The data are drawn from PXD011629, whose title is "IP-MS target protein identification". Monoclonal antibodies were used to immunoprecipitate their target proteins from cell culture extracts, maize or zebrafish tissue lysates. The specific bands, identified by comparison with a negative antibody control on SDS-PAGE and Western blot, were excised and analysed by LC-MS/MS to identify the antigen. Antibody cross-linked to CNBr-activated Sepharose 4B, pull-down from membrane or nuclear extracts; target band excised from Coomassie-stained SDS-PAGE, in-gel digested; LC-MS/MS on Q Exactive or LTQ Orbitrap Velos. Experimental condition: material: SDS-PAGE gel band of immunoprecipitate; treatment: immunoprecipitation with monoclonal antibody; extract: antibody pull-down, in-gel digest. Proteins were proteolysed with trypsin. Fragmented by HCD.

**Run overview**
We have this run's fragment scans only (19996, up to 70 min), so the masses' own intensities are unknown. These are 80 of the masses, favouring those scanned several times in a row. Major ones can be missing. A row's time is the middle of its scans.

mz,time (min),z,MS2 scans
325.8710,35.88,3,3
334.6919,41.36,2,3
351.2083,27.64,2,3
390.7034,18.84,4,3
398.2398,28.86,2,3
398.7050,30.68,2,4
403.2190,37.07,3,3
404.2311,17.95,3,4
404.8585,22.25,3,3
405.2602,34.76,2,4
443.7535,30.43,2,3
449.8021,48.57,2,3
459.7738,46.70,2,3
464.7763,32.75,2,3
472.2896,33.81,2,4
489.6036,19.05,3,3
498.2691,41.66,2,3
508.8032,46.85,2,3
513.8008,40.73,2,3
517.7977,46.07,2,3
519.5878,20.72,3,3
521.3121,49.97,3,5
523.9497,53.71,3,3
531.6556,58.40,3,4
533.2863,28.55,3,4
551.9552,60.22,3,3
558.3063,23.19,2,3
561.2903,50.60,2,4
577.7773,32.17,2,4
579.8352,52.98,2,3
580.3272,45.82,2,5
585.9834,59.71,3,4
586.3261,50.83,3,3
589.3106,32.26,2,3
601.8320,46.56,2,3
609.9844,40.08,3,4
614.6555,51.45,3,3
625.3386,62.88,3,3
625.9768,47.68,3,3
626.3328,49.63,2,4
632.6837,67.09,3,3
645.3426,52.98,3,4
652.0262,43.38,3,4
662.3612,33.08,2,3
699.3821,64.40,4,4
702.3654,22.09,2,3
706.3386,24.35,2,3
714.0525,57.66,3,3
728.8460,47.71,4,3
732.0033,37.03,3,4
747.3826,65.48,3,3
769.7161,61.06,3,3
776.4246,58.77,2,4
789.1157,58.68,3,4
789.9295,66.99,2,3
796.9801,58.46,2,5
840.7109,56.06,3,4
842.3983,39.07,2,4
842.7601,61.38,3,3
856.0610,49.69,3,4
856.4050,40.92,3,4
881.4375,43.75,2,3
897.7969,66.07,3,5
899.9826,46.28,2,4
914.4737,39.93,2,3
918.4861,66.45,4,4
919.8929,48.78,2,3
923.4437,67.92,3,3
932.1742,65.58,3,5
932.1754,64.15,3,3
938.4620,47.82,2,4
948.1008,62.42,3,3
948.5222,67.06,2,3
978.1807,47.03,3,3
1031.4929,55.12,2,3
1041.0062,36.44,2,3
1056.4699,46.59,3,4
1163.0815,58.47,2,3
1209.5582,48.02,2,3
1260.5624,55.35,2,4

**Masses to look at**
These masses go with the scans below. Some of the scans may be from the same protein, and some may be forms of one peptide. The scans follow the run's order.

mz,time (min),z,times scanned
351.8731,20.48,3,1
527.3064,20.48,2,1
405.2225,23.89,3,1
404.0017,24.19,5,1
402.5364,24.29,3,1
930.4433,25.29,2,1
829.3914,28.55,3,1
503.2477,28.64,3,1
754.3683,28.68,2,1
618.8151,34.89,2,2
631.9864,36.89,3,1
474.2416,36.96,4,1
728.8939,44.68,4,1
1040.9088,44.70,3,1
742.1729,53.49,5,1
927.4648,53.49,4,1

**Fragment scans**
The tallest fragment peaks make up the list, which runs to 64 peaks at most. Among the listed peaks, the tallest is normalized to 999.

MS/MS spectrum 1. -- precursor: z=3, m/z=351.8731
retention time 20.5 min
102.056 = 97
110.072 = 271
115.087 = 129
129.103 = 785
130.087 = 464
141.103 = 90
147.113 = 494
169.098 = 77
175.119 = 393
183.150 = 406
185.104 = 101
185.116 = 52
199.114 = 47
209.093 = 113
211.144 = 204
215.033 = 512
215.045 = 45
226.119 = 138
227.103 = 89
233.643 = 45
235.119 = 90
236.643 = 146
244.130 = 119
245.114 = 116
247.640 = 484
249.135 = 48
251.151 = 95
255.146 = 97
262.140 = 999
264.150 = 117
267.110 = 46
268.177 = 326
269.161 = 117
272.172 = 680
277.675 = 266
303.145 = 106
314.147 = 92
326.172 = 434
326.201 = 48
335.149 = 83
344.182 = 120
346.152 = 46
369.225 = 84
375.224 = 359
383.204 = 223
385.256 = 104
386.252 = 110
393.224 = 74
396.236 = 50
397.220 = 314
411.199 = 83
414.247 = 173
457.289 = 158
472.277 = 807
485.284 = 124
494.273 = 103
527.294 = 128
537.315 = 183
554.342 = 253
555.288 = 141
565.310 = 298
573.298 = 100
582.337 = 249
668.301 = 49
Peptide matches:
1) KREPAPLDK - 0.99
Fragment ions:
imm E	102.06
y(1)-H2O	129.10
y(1)-NH3	130.09
int. PA-CO	141.10
y(1)	147.11
int. PA	169.10
int. PL-CO	183.15
b(3)-NH3 2+	199.11
int. EP-H2O	209.09
int. PL	211.14
int. EP	227.10
y(4) 2+	236.64
y(2)-H2O	244.13
y(2)-NH3	245.11
b(4)-NH3 2+	247.64
y(2)	262.14
b(2)-NH3	268.18
int. PLD	326.17
y(3)	375.22
int. REP	383.20
a(3)	386.25
b(3)-H2O	396.24
b(3)-NH3	397.22
b(3)	414.25
y(4)	472.28
b(4)-NH3	494.27
a(5)	554.34
b(5)-NH3	565.31
b(5)	582.34

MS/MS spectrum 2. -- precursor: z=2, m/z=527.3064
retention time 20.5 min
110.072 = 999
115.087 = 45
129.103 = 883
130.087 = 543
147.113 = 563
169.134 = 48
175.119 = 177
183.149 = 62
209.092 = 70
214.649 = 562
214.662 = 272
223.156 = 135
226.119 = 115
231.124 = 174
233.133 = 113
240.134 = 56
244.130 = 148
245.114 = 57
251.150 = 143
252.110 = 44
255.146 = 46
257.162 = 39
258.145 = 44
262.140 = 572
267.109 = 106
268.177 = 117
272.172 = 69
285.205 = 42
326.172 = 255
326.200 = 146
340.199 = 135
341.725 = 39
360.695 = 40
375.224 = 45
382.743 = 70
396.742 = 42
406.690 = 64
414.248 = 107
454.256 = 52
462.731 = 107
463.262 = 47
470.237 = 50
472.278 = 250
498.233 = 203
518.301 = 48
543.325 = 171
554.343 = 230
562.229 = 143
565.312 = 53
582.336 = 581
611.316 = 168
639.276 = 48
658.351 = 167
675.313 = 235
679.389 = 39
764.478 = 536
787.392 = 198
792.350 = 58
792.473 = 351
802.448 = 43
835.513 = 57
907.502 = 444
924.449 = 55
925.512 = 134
Same neutral mass as scan 1, in a different charge state and at about the same time. The peaks in common include that scan's b(3), b(5), y(1), y(2), y(3) and y(4).
Peptide matches:
1) KREPAPLDK - 0.99
Fragment ions:
y(1)-H2O	129.10
y(1)-NH3	130.09
y(1)	147.11
y(2)-H2O	244.13
y(2)-NH3	245.11
y(2)	262.14
b(2)-NH3	268.18
b(2)	285.21
int. PLD	326.17
b(6) 2+	340.20
y(3)	375.22
b(7) 2+	396.74
b(3)	414.25
b(8) 2+	454.26
y(8) 2+	463.26
y(4)	472.28
prec-H2O 2+	518.30
a(5)	554.34
b(5)-NH3	565.31
b(5)	582.34
b(6)	679.39
a(7)	764.48
b(7)	792.47
b(8)	907.50
y(8)	925.51

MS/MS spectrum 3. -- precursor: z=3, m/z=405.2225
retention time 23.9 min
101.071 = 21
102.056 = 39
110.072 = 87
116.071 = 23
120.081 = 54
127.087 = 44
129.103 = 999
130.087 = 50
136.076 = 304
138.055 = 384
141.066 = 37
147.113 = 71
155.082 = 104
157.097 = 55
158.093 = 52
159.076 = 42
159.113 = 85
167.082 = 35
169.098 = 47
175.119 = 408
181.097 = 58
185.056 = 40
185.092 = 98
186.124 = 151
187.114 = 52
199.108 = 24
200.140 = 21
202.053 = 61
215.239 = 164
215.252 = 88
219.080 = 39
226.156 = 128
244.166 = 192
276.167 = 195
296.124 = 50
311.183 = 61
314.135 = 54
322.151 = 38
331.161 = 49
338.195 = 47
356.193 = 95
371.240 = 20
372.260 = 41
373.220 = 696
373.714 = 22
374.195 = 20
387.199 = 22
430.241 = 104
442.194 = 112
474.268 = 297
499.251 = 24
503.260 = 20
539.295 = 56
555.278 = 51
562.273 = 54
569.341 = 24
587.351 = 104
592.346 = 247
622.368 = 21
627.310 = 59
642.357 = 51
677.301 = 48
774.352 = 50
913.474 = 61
Peptide matches:
1) GKPSEQLTPTR - 0.99
Fragment ions:
imm Q	101.07
imm E	102.06
y(1)-NH3	158.09
b(2)-NH3	169.10
y(1)	175.12
b(2)	186.12
y(3) 2+	187.11
y(2)	276.17
int. PSE-H2O	296.12
int. PSE	314.14
y(3)-NH3	356.19
y(3)	373.22
int. PSEQ	442.19
y(4)	474.27
b(5)	499.25
int. PSEQL	555.28
y(5)-H2O	569.34
y(5)	587.35
b(6)	627.31
y(8)-H2O	913.47

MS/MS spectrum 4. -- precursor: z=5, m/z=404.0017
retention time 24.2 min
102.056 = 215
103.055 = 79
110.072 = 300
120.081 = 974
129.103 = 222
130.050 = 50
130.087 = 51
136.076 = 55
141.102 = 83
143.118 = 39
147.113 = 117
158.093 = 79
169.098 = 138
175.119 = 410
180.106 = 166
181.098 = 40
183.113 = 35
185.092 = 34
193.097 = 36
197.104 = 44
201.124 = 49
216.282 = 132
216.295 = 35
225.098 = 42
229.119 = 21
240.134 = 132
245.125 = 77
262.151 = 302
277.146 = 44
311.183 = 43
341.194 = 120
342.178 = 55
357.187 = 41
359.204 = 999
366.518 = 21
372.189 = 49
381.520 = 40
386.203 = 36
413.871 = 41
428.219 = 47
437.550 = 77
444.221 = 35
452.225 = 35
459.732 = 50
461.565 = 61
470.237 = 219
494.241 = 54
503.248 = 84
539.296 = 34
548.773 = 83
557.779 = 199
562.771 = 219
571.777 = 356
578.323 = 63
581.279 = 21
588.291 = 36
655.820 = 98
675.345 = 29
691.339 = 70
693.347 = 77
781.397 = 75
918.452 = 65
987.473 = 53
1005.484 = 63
Peptide matches:
1) RAESHSLHSHPAAFEPSR - 0.99
Fragment ions:
imm E	102.06
imm H	110.07
imm F	120.08
int. PA-CO	141.10
y(1)-NH3	158.09
int. PA	169.10
y(1)	175.12
y(3) 2+	180.11
int. SL-H2O	183.11
int. PS	185.09
int. SH-CO	197.10
int. SL	201.12
int. SH	225.10
int. PAA	240.13
y(2)-NH3	245.13
y(2)	262.15
y(3)-H2O	341.19
y(3)-NH3	342.18
b(3)	357.19
y(3)	359.20
b(10) 3+	381.52
b(11) 3+	413.87
b(12) 3+	437.55
b(4)	444.22
b(8) 2+	459.73
y(4)-H2O	470.24
b(9)-H2O 2+	494.24
b(9) 2+	503.25
b(10)-H2O 2+	562.77
b(10) 2+	571.78
b(5)	581.28
b(12) 2+	655.82
b(13) 2+	691.34
b(7)	781.40
b(8)	918.45
b(9)-H2O	987.47
b(9)	1005.48

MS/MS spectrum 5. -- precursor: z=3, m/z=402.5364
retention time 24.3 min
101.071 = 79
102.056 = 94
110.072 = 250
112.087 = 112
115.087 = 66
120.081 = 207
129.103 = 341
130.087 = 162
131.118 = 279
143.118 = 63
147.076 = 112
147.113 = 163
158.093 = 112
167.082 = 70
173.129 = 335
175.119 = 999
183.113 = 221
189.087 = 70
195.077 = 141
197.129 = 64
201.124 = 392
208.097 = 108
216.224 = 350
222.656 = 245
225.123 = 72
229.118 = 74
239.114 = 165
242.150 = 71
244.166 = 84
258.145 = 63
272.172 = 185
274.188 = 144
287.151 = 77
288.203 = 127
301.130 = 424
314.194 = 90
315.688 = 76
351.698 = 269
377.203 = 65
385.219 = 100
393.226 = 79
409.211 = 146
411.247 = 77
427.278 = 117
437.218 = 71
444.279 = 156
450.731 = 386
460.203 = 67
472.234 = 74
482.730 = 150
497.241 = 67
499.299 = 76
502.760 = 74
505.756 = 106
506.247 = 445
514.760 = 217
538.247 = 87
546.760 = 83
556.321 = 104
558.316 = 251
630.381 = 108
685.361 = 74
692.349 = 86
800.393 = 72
Peptide matches:
1) LQM[Oxidation]DEELRR - 0.99
Fragment ions:
imm Q	101.07
imm E	102.06
imm R-NH3	112.09
y(1)-NH3	158.09
y(1)	175.12
y(3) 2+	222.66
b(2)-NH3	225.12
b(2)	242.15
y(2)-NH3	314.19
y(5) 2+	351.70
y(6) 2+	409.21
y(3)-NH3	427.28
y(7)-CH4SO 2+	450.73
y(7) 2+	482.73
y(8)-CH4SO 2+	514.76
y(8)-NH3 2+	538.25
y(8) 2+	546.76
y(4)-NH3	556.32
y(5)-NH3	685.36
y(6)-NH3	800.39

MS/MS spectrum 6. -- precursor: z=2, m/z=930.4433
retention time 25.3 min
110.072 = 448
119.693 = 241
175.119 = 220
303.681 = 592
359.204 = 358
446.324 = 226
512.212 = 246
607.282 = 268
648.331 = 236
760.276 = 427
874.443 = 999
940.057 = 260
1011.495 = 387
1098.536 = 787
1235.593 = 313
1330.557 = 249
Peptide matches:
1) AESHSLHSHPAAFEPSR - 0.90
Fragment ions:
imm H	110.07
y(1)	175.12
y(3)	359.20
b(5)	512.21
b(6)-H2O	607.28
y(8)	874.44
y(9)	1011.50
y(10)	1098.54
y(11)	1235.59

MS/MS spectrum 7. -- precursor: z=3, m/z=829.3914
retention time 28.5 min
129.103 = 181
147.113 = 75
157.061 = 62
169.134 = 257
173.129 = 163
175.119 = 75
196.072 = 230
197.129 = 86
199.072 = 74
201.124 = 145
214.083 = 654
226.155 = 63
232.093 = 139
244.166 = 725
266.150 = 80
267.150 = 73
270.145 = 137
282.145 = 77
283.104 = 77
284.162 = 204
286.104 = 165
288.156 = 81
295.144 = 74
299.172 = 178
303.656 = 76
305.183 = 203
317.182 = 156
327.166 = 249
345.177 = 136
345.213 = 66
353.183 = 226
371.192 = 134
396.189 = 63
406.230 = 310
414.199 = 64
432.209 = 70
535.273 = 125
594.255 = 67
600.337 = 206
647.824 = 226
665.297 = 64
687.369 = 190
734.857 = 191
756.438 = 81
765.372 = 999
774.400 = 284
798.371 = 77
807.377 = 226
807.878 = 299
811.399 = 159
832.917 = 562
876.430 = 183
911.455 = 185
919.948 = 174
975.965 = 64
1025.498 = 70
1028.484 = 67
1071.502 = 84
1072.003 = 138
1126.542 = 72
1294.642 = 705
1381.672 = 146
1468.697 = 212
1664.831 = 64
Peptide matches:
1) GSSLSSESSPVSSPATNHSSPASTPK - 0.99
Fragment ions:
y(1)-H2O	129.10
y(1)	147.11
int. PV-CO	169.13
int. SL-CO	173.13
int. PV	197.13
int. SL	201.12
b(3)-H2O	214.08
y(2)-H2O	226.16
b(3)	232.09
y(2)	244.17
int. SPV-H2O	266.15
int. PAT	270.15
int. SPV	284.16
int. SSL	288.16
a(4)	317.18
b(4)-H2O	327.17
b(4)	345.18
y(3)	345.21
int. SSPV	371.19
b(5)-H2O	414.20
b(5)	432.21
y(6)	600.34
y(13) 2+	647.82
y(7)	687.37
y(15) 2+	734.86
y(8)	774.40
y(17) 2+	832.92
y(18) 2+	876.43
y(9)	911.46
y(19) 2+	919.95
y(20)-NH3 2+	975.97
y(10)	1025.50
y(11)	1126.54
y(13)	1294.64
y(14)	1381.67
y(15)	1468.70
y(17)	1664.83

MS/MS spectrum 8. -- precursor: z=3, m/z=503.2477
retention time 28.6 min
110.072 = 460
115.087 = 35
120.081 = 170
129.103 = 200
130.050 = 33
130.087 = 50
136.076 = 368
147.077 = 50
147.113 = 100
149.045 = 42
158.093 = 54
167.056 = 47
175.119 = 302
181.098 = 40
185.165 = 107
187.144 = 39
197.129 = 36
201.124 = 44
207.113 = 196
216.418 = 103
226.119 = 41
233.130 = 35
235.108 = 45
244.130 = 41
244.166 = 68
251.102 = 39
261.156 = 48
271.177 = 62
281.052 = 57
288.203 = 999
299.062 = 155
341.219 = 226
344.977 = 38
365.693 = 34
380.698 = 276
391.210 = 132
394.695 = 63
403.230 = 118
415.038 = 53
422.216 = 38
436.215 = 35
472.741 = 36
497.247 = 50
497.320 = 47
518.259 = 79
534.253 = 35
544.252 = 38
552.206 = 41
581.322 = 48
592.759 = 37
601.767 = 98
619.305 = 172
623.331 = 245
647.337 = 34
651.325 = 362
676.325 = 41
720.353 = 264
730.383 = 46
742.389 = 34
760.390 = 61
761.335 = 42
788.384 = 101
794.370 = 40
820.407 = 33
Peptide matches:
1) SFRPYHTTDDLR - 0.99
Fragment ions:
imm H	110.07
imm F	120.08
imm Y	136.08
y(1)-NH3	158.09
y(1)	175.12
a(2)	207.11
b(2)	235.11
y(2)-NH3	271.18
y(2)	288.20
b(3)	391.21
b(6) 2+	394.70
y(3)	403.23
b(7)-H2O 2+	436.22
prec-H2O 3+	497.25
y(4)	518.26
b(9)-H2O 2+	544.25
b(10)-H2O 2+	601.77
y(5)	619.31
a(5)	623.33
b(5)	651.33
y(6)	720.35
a(6)	760.39
b(6)	788.38

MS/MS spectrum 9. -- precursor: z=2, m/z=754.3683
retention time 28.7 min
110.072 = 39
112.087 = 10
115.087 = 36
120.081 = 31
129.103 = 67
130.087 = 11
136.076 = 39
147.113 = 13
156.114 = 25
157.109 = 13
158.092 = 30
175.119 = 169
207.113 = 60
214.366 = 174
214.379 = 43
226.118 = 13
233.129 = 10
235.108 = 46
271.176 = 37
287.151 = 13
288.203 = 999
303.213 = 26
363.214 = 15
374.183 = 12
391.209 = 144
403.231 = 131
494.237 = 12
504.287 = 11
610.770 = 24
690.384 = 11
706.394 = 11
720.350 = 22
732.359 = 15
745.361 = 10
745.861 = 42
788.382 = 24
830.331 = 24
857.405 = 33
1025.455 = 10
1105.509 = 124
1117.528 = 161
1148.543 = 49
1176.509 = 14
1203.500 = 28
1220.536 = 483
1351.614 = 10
The same neutral mass as scan 8, in a different charge state and at about the same time. Recurring here: that scan's b(2), b(3), b(6), y(1), y(2), y(3) and y(6).
Peptide matches:
1) SFRPYHTTDDLR - 0.99
Fragment ions:
imm H	110.07
imm R-NH3	112.09
imm F	120.08
imm Y	136.08
y(1)-H2O	157.11
y(1)-NH3	158.09
y(1)	175.12
a(2)	207.11
b(2)	235.11
y(2)-NH3	271.18
y(2)	288.20
a(3)	363.21
b(3)-NH3	374.18
b(3)	391.21
y(3)	403.23
b(10) 2+	610.77
y(6)	720.35
prec-H2O 2+	745.36
prec-NH3 2+	745.86
b(6)	788.38
y(7)	857.41
b(9)	1105.51
y(9)	1117.53
b(10)-NH3	1203.50
b(10)	1220.54

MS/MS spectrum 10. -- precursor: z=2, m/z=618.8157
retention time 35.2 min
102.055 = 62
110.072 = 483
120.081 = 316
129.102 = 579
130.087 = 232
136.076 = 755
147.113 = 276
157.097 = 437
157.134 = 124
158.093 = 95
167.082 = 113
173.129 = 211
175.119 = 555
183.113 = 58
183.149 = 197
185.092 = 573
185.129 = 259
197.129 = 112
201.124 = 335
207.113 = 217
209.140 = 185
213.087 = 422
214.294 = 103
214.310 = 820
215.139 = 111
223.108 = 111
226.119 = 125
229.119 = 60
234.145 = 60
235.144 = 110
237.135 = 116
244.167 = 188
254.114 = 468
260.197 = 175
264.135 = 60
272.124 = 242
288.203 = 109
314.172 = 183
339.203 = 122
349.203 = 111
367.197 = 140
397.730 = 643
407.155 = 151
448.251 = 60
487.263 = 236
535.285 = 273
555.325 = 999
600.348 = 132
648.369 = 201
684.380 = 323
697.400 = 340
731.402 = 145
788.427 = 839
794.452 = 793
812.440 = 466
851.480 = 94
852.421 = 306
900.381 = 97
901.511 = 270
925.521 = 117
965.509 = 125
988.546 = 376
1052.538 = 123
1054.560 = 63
Peptide matches:
1) SPSLGM[Oxidation]LSTATR - 0.99
Fragment ions:
a(2)	157.10
y(1)-NH3	158.09
b(2)-H2O	167.08
y(1)	175.12
b(2)	185.09
b(3)-H2O	254.11
b(3)	272.12
b(4)-H2O	367.20
y(4)	448.25
y(5)	535.29
y(6)	648.37
y(7)-CH4SO	731.40
y(8)-CH4SO	788.43
y(8)	852.42
y(9)-CH4SO	901.51
y(9)	965.51
y(10)-CH4SO	988.55
y(10)	1052.54

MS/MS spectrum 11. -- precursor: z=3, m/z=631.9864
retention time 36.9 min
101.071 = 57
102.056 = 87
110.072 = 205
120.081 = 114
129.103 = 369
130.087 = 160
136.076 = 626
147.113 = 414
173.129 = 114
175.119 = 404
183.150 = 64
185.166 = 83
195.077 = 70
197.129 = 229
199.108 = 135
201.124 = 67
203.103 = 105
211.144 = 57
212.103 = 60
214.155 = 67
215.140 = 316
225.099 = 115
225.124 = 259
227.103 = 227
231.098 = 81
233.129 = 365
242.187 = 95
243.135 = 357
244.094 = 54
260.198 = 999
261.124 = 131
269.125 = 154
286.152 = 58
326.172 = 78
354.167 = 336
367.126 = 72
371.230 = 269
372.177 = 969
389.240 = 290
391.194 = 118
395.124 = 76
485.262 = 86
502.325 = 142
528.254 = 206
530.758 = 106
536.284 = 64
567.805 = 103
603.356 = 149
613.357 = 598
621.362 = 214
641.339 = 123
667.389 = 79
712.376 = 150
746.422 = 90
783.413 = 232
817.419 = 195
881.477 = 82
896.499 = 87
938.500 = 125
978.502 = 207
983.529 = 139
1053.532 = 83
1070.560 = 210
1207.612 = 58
Peptide matches:
1) YPPELSHSSLAALHSER - 0.99
Fragment ions:
imm E	102.06
imm H	110.07
imm Y	136.08
y(1)	175.12
a(2)	233.13
b(2)	261.12
y(2)-H2O	286.15
y(3)	391.19
y(4)	528.25
y(5)	641.34
y(6)	712.38
y(7)	783.41
y(15) 2+	817.42
y(8)	896.50
y(9)	983.53
y(10)-NH3	1053.53
y(10)	1070.56
y(11)	1207.61

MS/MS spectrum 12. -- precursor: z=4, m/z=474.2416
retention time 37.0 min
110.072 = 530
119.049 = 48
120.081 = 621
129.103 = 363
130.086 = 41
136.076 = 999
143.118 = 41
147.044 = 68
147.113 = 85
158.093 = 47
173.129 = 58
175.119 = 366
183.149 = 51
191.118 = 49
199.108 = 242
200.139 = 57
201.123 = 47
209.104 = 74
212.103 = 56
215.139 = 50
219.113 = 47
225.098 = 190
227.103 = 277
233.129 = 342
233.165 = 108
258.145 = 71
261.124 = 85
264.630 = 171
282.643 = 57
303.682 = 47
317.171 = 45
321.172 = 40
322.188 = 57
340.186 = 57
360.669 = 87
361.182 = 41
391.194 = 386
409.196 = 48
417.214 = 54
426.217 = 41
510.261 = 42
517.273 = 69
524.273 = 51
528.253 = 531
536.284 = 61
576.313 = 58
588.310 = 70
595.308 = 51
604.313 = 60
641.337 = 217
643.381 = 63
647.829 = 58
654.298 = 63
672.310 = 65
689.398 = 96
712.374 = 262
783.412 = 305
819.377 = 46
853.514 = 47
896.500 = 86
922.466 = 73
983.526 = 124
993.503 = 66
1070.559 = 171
Same neutral mass as scan 11, at another charge and at about the same time. The peaks in common include that scan's y(3), y(4), y(5), y(6), y(7), y(8), y(9) and y(10).
Peptide matches:
1) YPPELSHSSLAALHSER - 0.99
Fragment ions:
imm H	110.07
imm Y	136.08
y(1)-NH3	158.09
int. LS-CO	173.13
y(1)	175.12
int. PE-CO	199.11
int. LS	201.12
int. SH	225.10
int. PE	227.10
a(2)	233.13
b(2)	261.12
y(4) 2+	264.63
y(5) 2+	321.17
int. ALH	322.19
int. PEL	340.19
y(3)	391.19
int. PPELS	524.27
y(4)	528.25
y(11)-H2O 2+	595.31
y(11) 2+	604.31
y(5)	641.34
y(12) 2+	647.83
y(6)	712.37
y(7)	783.41
y(8)	896.50
y(9)	983.53
y(10)	1070.56

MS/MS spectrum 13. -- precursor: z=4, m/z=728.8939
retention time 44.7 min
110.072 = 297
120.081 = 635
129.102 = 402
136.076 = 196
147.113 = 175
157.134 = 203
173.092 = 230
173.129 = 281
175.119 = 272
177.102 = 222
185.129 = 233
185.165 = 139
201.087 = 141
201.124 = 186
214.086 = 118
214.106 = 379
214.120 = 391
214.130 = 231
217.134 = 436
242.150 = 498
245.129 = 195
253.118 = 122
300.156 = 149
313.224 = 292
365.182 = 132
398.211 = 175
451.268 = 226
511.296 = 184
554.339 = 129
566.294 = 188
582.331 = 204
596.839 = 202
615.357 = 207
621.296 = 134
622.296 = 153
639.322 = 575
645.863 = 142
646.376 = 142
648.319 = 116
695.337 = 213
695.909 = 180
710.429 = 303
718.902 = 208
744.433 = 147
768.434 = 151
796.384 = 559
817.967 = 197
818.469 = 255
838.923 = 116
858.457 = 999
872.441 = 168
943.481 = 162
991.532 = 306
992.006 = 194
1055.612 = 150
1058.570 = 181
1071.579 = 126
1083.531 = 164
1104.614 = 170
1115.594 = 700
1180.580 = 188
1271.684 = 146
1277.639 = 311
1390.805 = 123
Peptide matches:
1) FPPLNLQRPVHHVVPPSTVTEDYLR with an M+1 precursor - 0.99
Fragment ions:
imm H	110.07
imm F	120.08
imm Y	136.08
y(1)	175.12
a(2)	217.13
b(2)	245.13
y(3)	451.27
y(4)	566.29
y(11) 2+	639.32
y(5)	695.34
b(12) 2+	718.90
b(13) 2+	768.43
y(6)	796.38
b(14) 2+	817.97
b(14) 2+ isotope	818.47
y(9)	1083.53
y(19) 2+	1115.59
y(10)	1180.58
y(11)	1277.64

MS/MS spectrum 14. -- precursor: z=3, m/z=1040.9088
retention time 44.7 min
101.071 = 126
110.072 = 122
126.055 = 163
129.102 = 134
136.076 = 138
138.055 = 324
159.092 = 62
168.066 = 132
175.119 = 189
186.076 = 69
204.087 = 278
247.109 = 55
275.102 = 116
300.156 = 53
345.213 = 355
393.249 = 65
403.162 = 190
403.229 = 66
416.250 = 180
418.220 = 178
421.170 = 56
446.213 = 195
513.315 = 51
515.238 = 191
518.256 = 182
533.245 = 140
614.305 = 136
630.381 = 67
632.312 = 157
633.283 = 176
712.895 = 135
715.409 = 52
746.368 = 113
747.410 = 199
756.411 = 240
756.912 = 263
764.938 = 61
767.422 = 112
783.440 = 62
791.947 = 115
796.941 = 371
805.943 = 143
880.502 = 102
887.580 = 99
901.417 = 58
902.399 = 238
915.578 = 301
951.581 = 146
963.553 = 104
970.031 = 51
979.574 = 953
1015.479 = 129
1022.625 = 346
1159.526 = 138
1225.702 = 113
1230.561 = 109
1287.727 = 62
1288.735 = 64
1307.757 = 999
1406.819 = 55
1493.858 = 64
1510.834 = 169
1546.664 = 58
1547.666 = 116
Peptide matches: unassigned

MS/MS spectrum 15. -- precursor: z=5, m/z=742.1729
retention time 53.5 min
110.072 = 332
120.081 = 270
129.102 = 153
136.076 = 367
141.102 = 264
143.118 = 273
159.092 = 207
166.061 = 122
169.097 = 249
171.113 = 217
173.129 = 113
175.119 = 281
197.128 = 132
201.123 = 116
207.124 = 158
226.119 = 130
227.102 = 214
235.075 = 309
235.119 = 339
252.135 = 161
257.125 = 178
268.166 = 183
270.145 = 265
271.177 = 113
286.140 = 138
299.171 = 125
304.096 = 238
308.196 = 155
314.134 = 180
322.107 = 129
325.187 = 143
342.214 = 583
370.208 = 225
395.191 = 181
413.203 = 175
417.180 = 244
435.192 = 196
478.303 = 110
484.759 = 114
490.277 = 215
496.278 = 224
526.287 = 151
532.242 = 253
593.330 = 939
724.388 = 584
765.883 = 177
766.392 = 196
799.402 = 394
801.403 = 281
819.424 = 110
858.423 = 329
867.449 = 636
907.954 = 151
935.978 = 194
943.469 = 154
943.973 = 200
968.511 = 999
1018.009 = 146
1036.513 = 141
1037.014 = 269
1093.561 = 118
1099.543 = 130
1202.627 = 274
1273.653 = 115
Peptide matches:
1) M[Oxidation]SSLPPLGLDPATAAAYYHPSYLAPHPFPHPAFR with an M+1 precursor - 0.90
Fragment ions:
imm H	110.07
imm F	120.08
imm Y	136.08
y(1)	175.12
b(2)	235.08
int. PAT-H2O	252.14
int. PLG	268.17
int. PAT	270.15
int. GLD	286.14
b(3)-H2O	304.10
int. LPP	308.20
b(3)	322.11
b(4)-H2O	417.18
b(4)	435.19
int. PPLGL	478.30
y(8) 2+	484.76
y(4)	490.28
int. PLGLD	496.28
b(5)	532.24
int. PPLGLD	593.33
y(6)	724.39
b(8)	799.40
y(15) 2+	867.45
y(16) 2+	935.98
y(8)	968.51
y(10)	1202.63
y(11)	1273.65

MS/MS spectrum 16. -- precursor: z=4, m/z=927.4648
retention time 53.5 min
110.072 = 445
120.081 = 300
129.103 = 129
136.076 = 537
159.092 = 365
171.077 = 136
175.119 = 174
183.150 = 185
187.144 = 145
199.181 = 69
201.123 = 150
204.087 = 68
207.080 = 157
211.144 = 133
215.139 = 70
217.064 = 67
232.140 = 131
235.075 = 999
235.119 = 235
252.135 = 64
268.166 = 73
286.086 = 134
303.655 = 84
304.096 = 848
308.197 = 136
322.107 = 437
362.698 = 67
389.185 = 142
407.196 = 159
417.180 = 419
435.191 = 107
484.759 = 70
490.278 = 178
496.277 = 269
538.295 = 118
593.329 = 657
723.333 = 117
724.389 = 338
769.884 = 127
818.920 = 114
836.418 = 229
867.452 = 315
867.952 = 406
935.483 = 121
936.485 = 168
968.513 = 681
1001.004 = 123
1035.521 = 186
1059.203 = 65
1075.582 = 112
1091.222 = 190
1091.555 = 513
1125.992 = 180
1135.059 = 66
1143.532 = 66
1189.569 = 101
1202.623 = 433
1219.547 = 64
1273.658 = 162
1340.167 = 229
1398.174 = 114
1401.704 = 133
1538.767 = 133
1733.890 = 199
Peptide matches:
1) M[Oxidation]SSLPPLGLDPATAAAYYHPSYLAPHPFPHPAFR with an M+1 precursor - 0.90
Fragment ions:
imm H	110.07
imm F	120.08
imm Y	136.08
b(2)-CH4SO	171.08
y(1)	175.12
int. LP-CO	183.15
int. SL	201.12
a(2)	207.08
int. LP	211.14
b(2)-H2O	217.06
b(2)	235.08
int. HP	235.12
int. PLG	268.17
b(3)-H2O	304.10
int. LPP	308.20
b(3)	322.11
y(6) 2+	362.70
a(4)	407.20
b(4)-H2O	417.18
b(4)	435.19
y(8) 2+	484.76
y(4)	490.28
int. PLGLD	496.28
int. PPLGLD	593.33
y(6)	724.39
y(14) 2+	818.92
y(15) 2+	867.45
y(15) 2+ isotope	867.95
y(8)	968.51
y(30) 3+	1091.22
y(30) 3+ isotope	1091.56
y(10)	1202.62
y(11)	1273.66
y(24) 2+	1340.17
y(15)	1733.89

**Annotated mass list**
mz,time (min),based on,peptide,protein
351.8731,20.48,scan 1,KREPAPLDK,GSE1
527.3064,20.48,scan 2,KREPAPLDK,GSE1
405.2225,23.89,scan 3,GKPSEQLTPTR,GSE1
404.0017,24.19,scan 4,RAESHSLHSHPAAFEPSR,GSE1
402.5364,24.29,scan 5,LQM[Oxidation]DEELRR,GSE1
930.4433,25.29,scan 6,AESHSLHSHPAAFEPSR,GSE1
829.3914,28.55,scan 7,GSSLSSESSPVSSPATNHSSPASTPK,GSE1
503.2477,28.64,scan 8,SFRPYHTTDDLR,GSE1
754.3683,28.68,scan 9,SFRPYHTTDDLR,GSE1
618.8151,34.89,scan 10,SPSLGM[Oxidation]LSTATR,GSE1
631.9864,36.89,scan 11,YPPELSHSSLAALHSER,GSE1
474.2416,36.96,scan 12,YPPELSHSSLAALHSER,GSE1
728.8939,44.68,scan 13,FPPLNLQRPVHHVVPPSTVTEDYLR with an M+1 precursor,GSE1
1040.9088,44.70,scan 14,unlabelled,-
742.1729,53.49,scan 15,M[Oxidation]SSLPPLGLDPATAAAYYHPSYLAPHPFPHPAFR with an M+1 precursor,GSE1
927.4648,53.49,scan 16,M[Oxidation]SSLPPLGLDPATAAAYYHPSYLAPHPFPHPAFR with an M+1 precursor,GSE1

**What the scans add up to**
- Scans 1, 2, 3, 4, 5, 6, 7, 8, 9, 10, 11, 12, 13, 15 and 16: 11 peptides of Genetic suppressor element 1 (GSE1, Q14687, Homo sapiens). These scans cover residues 10-21, 76-101, 196-266, 306-322, 331-339, 426-436, 599-616 and 640-648 of its 1217 residues.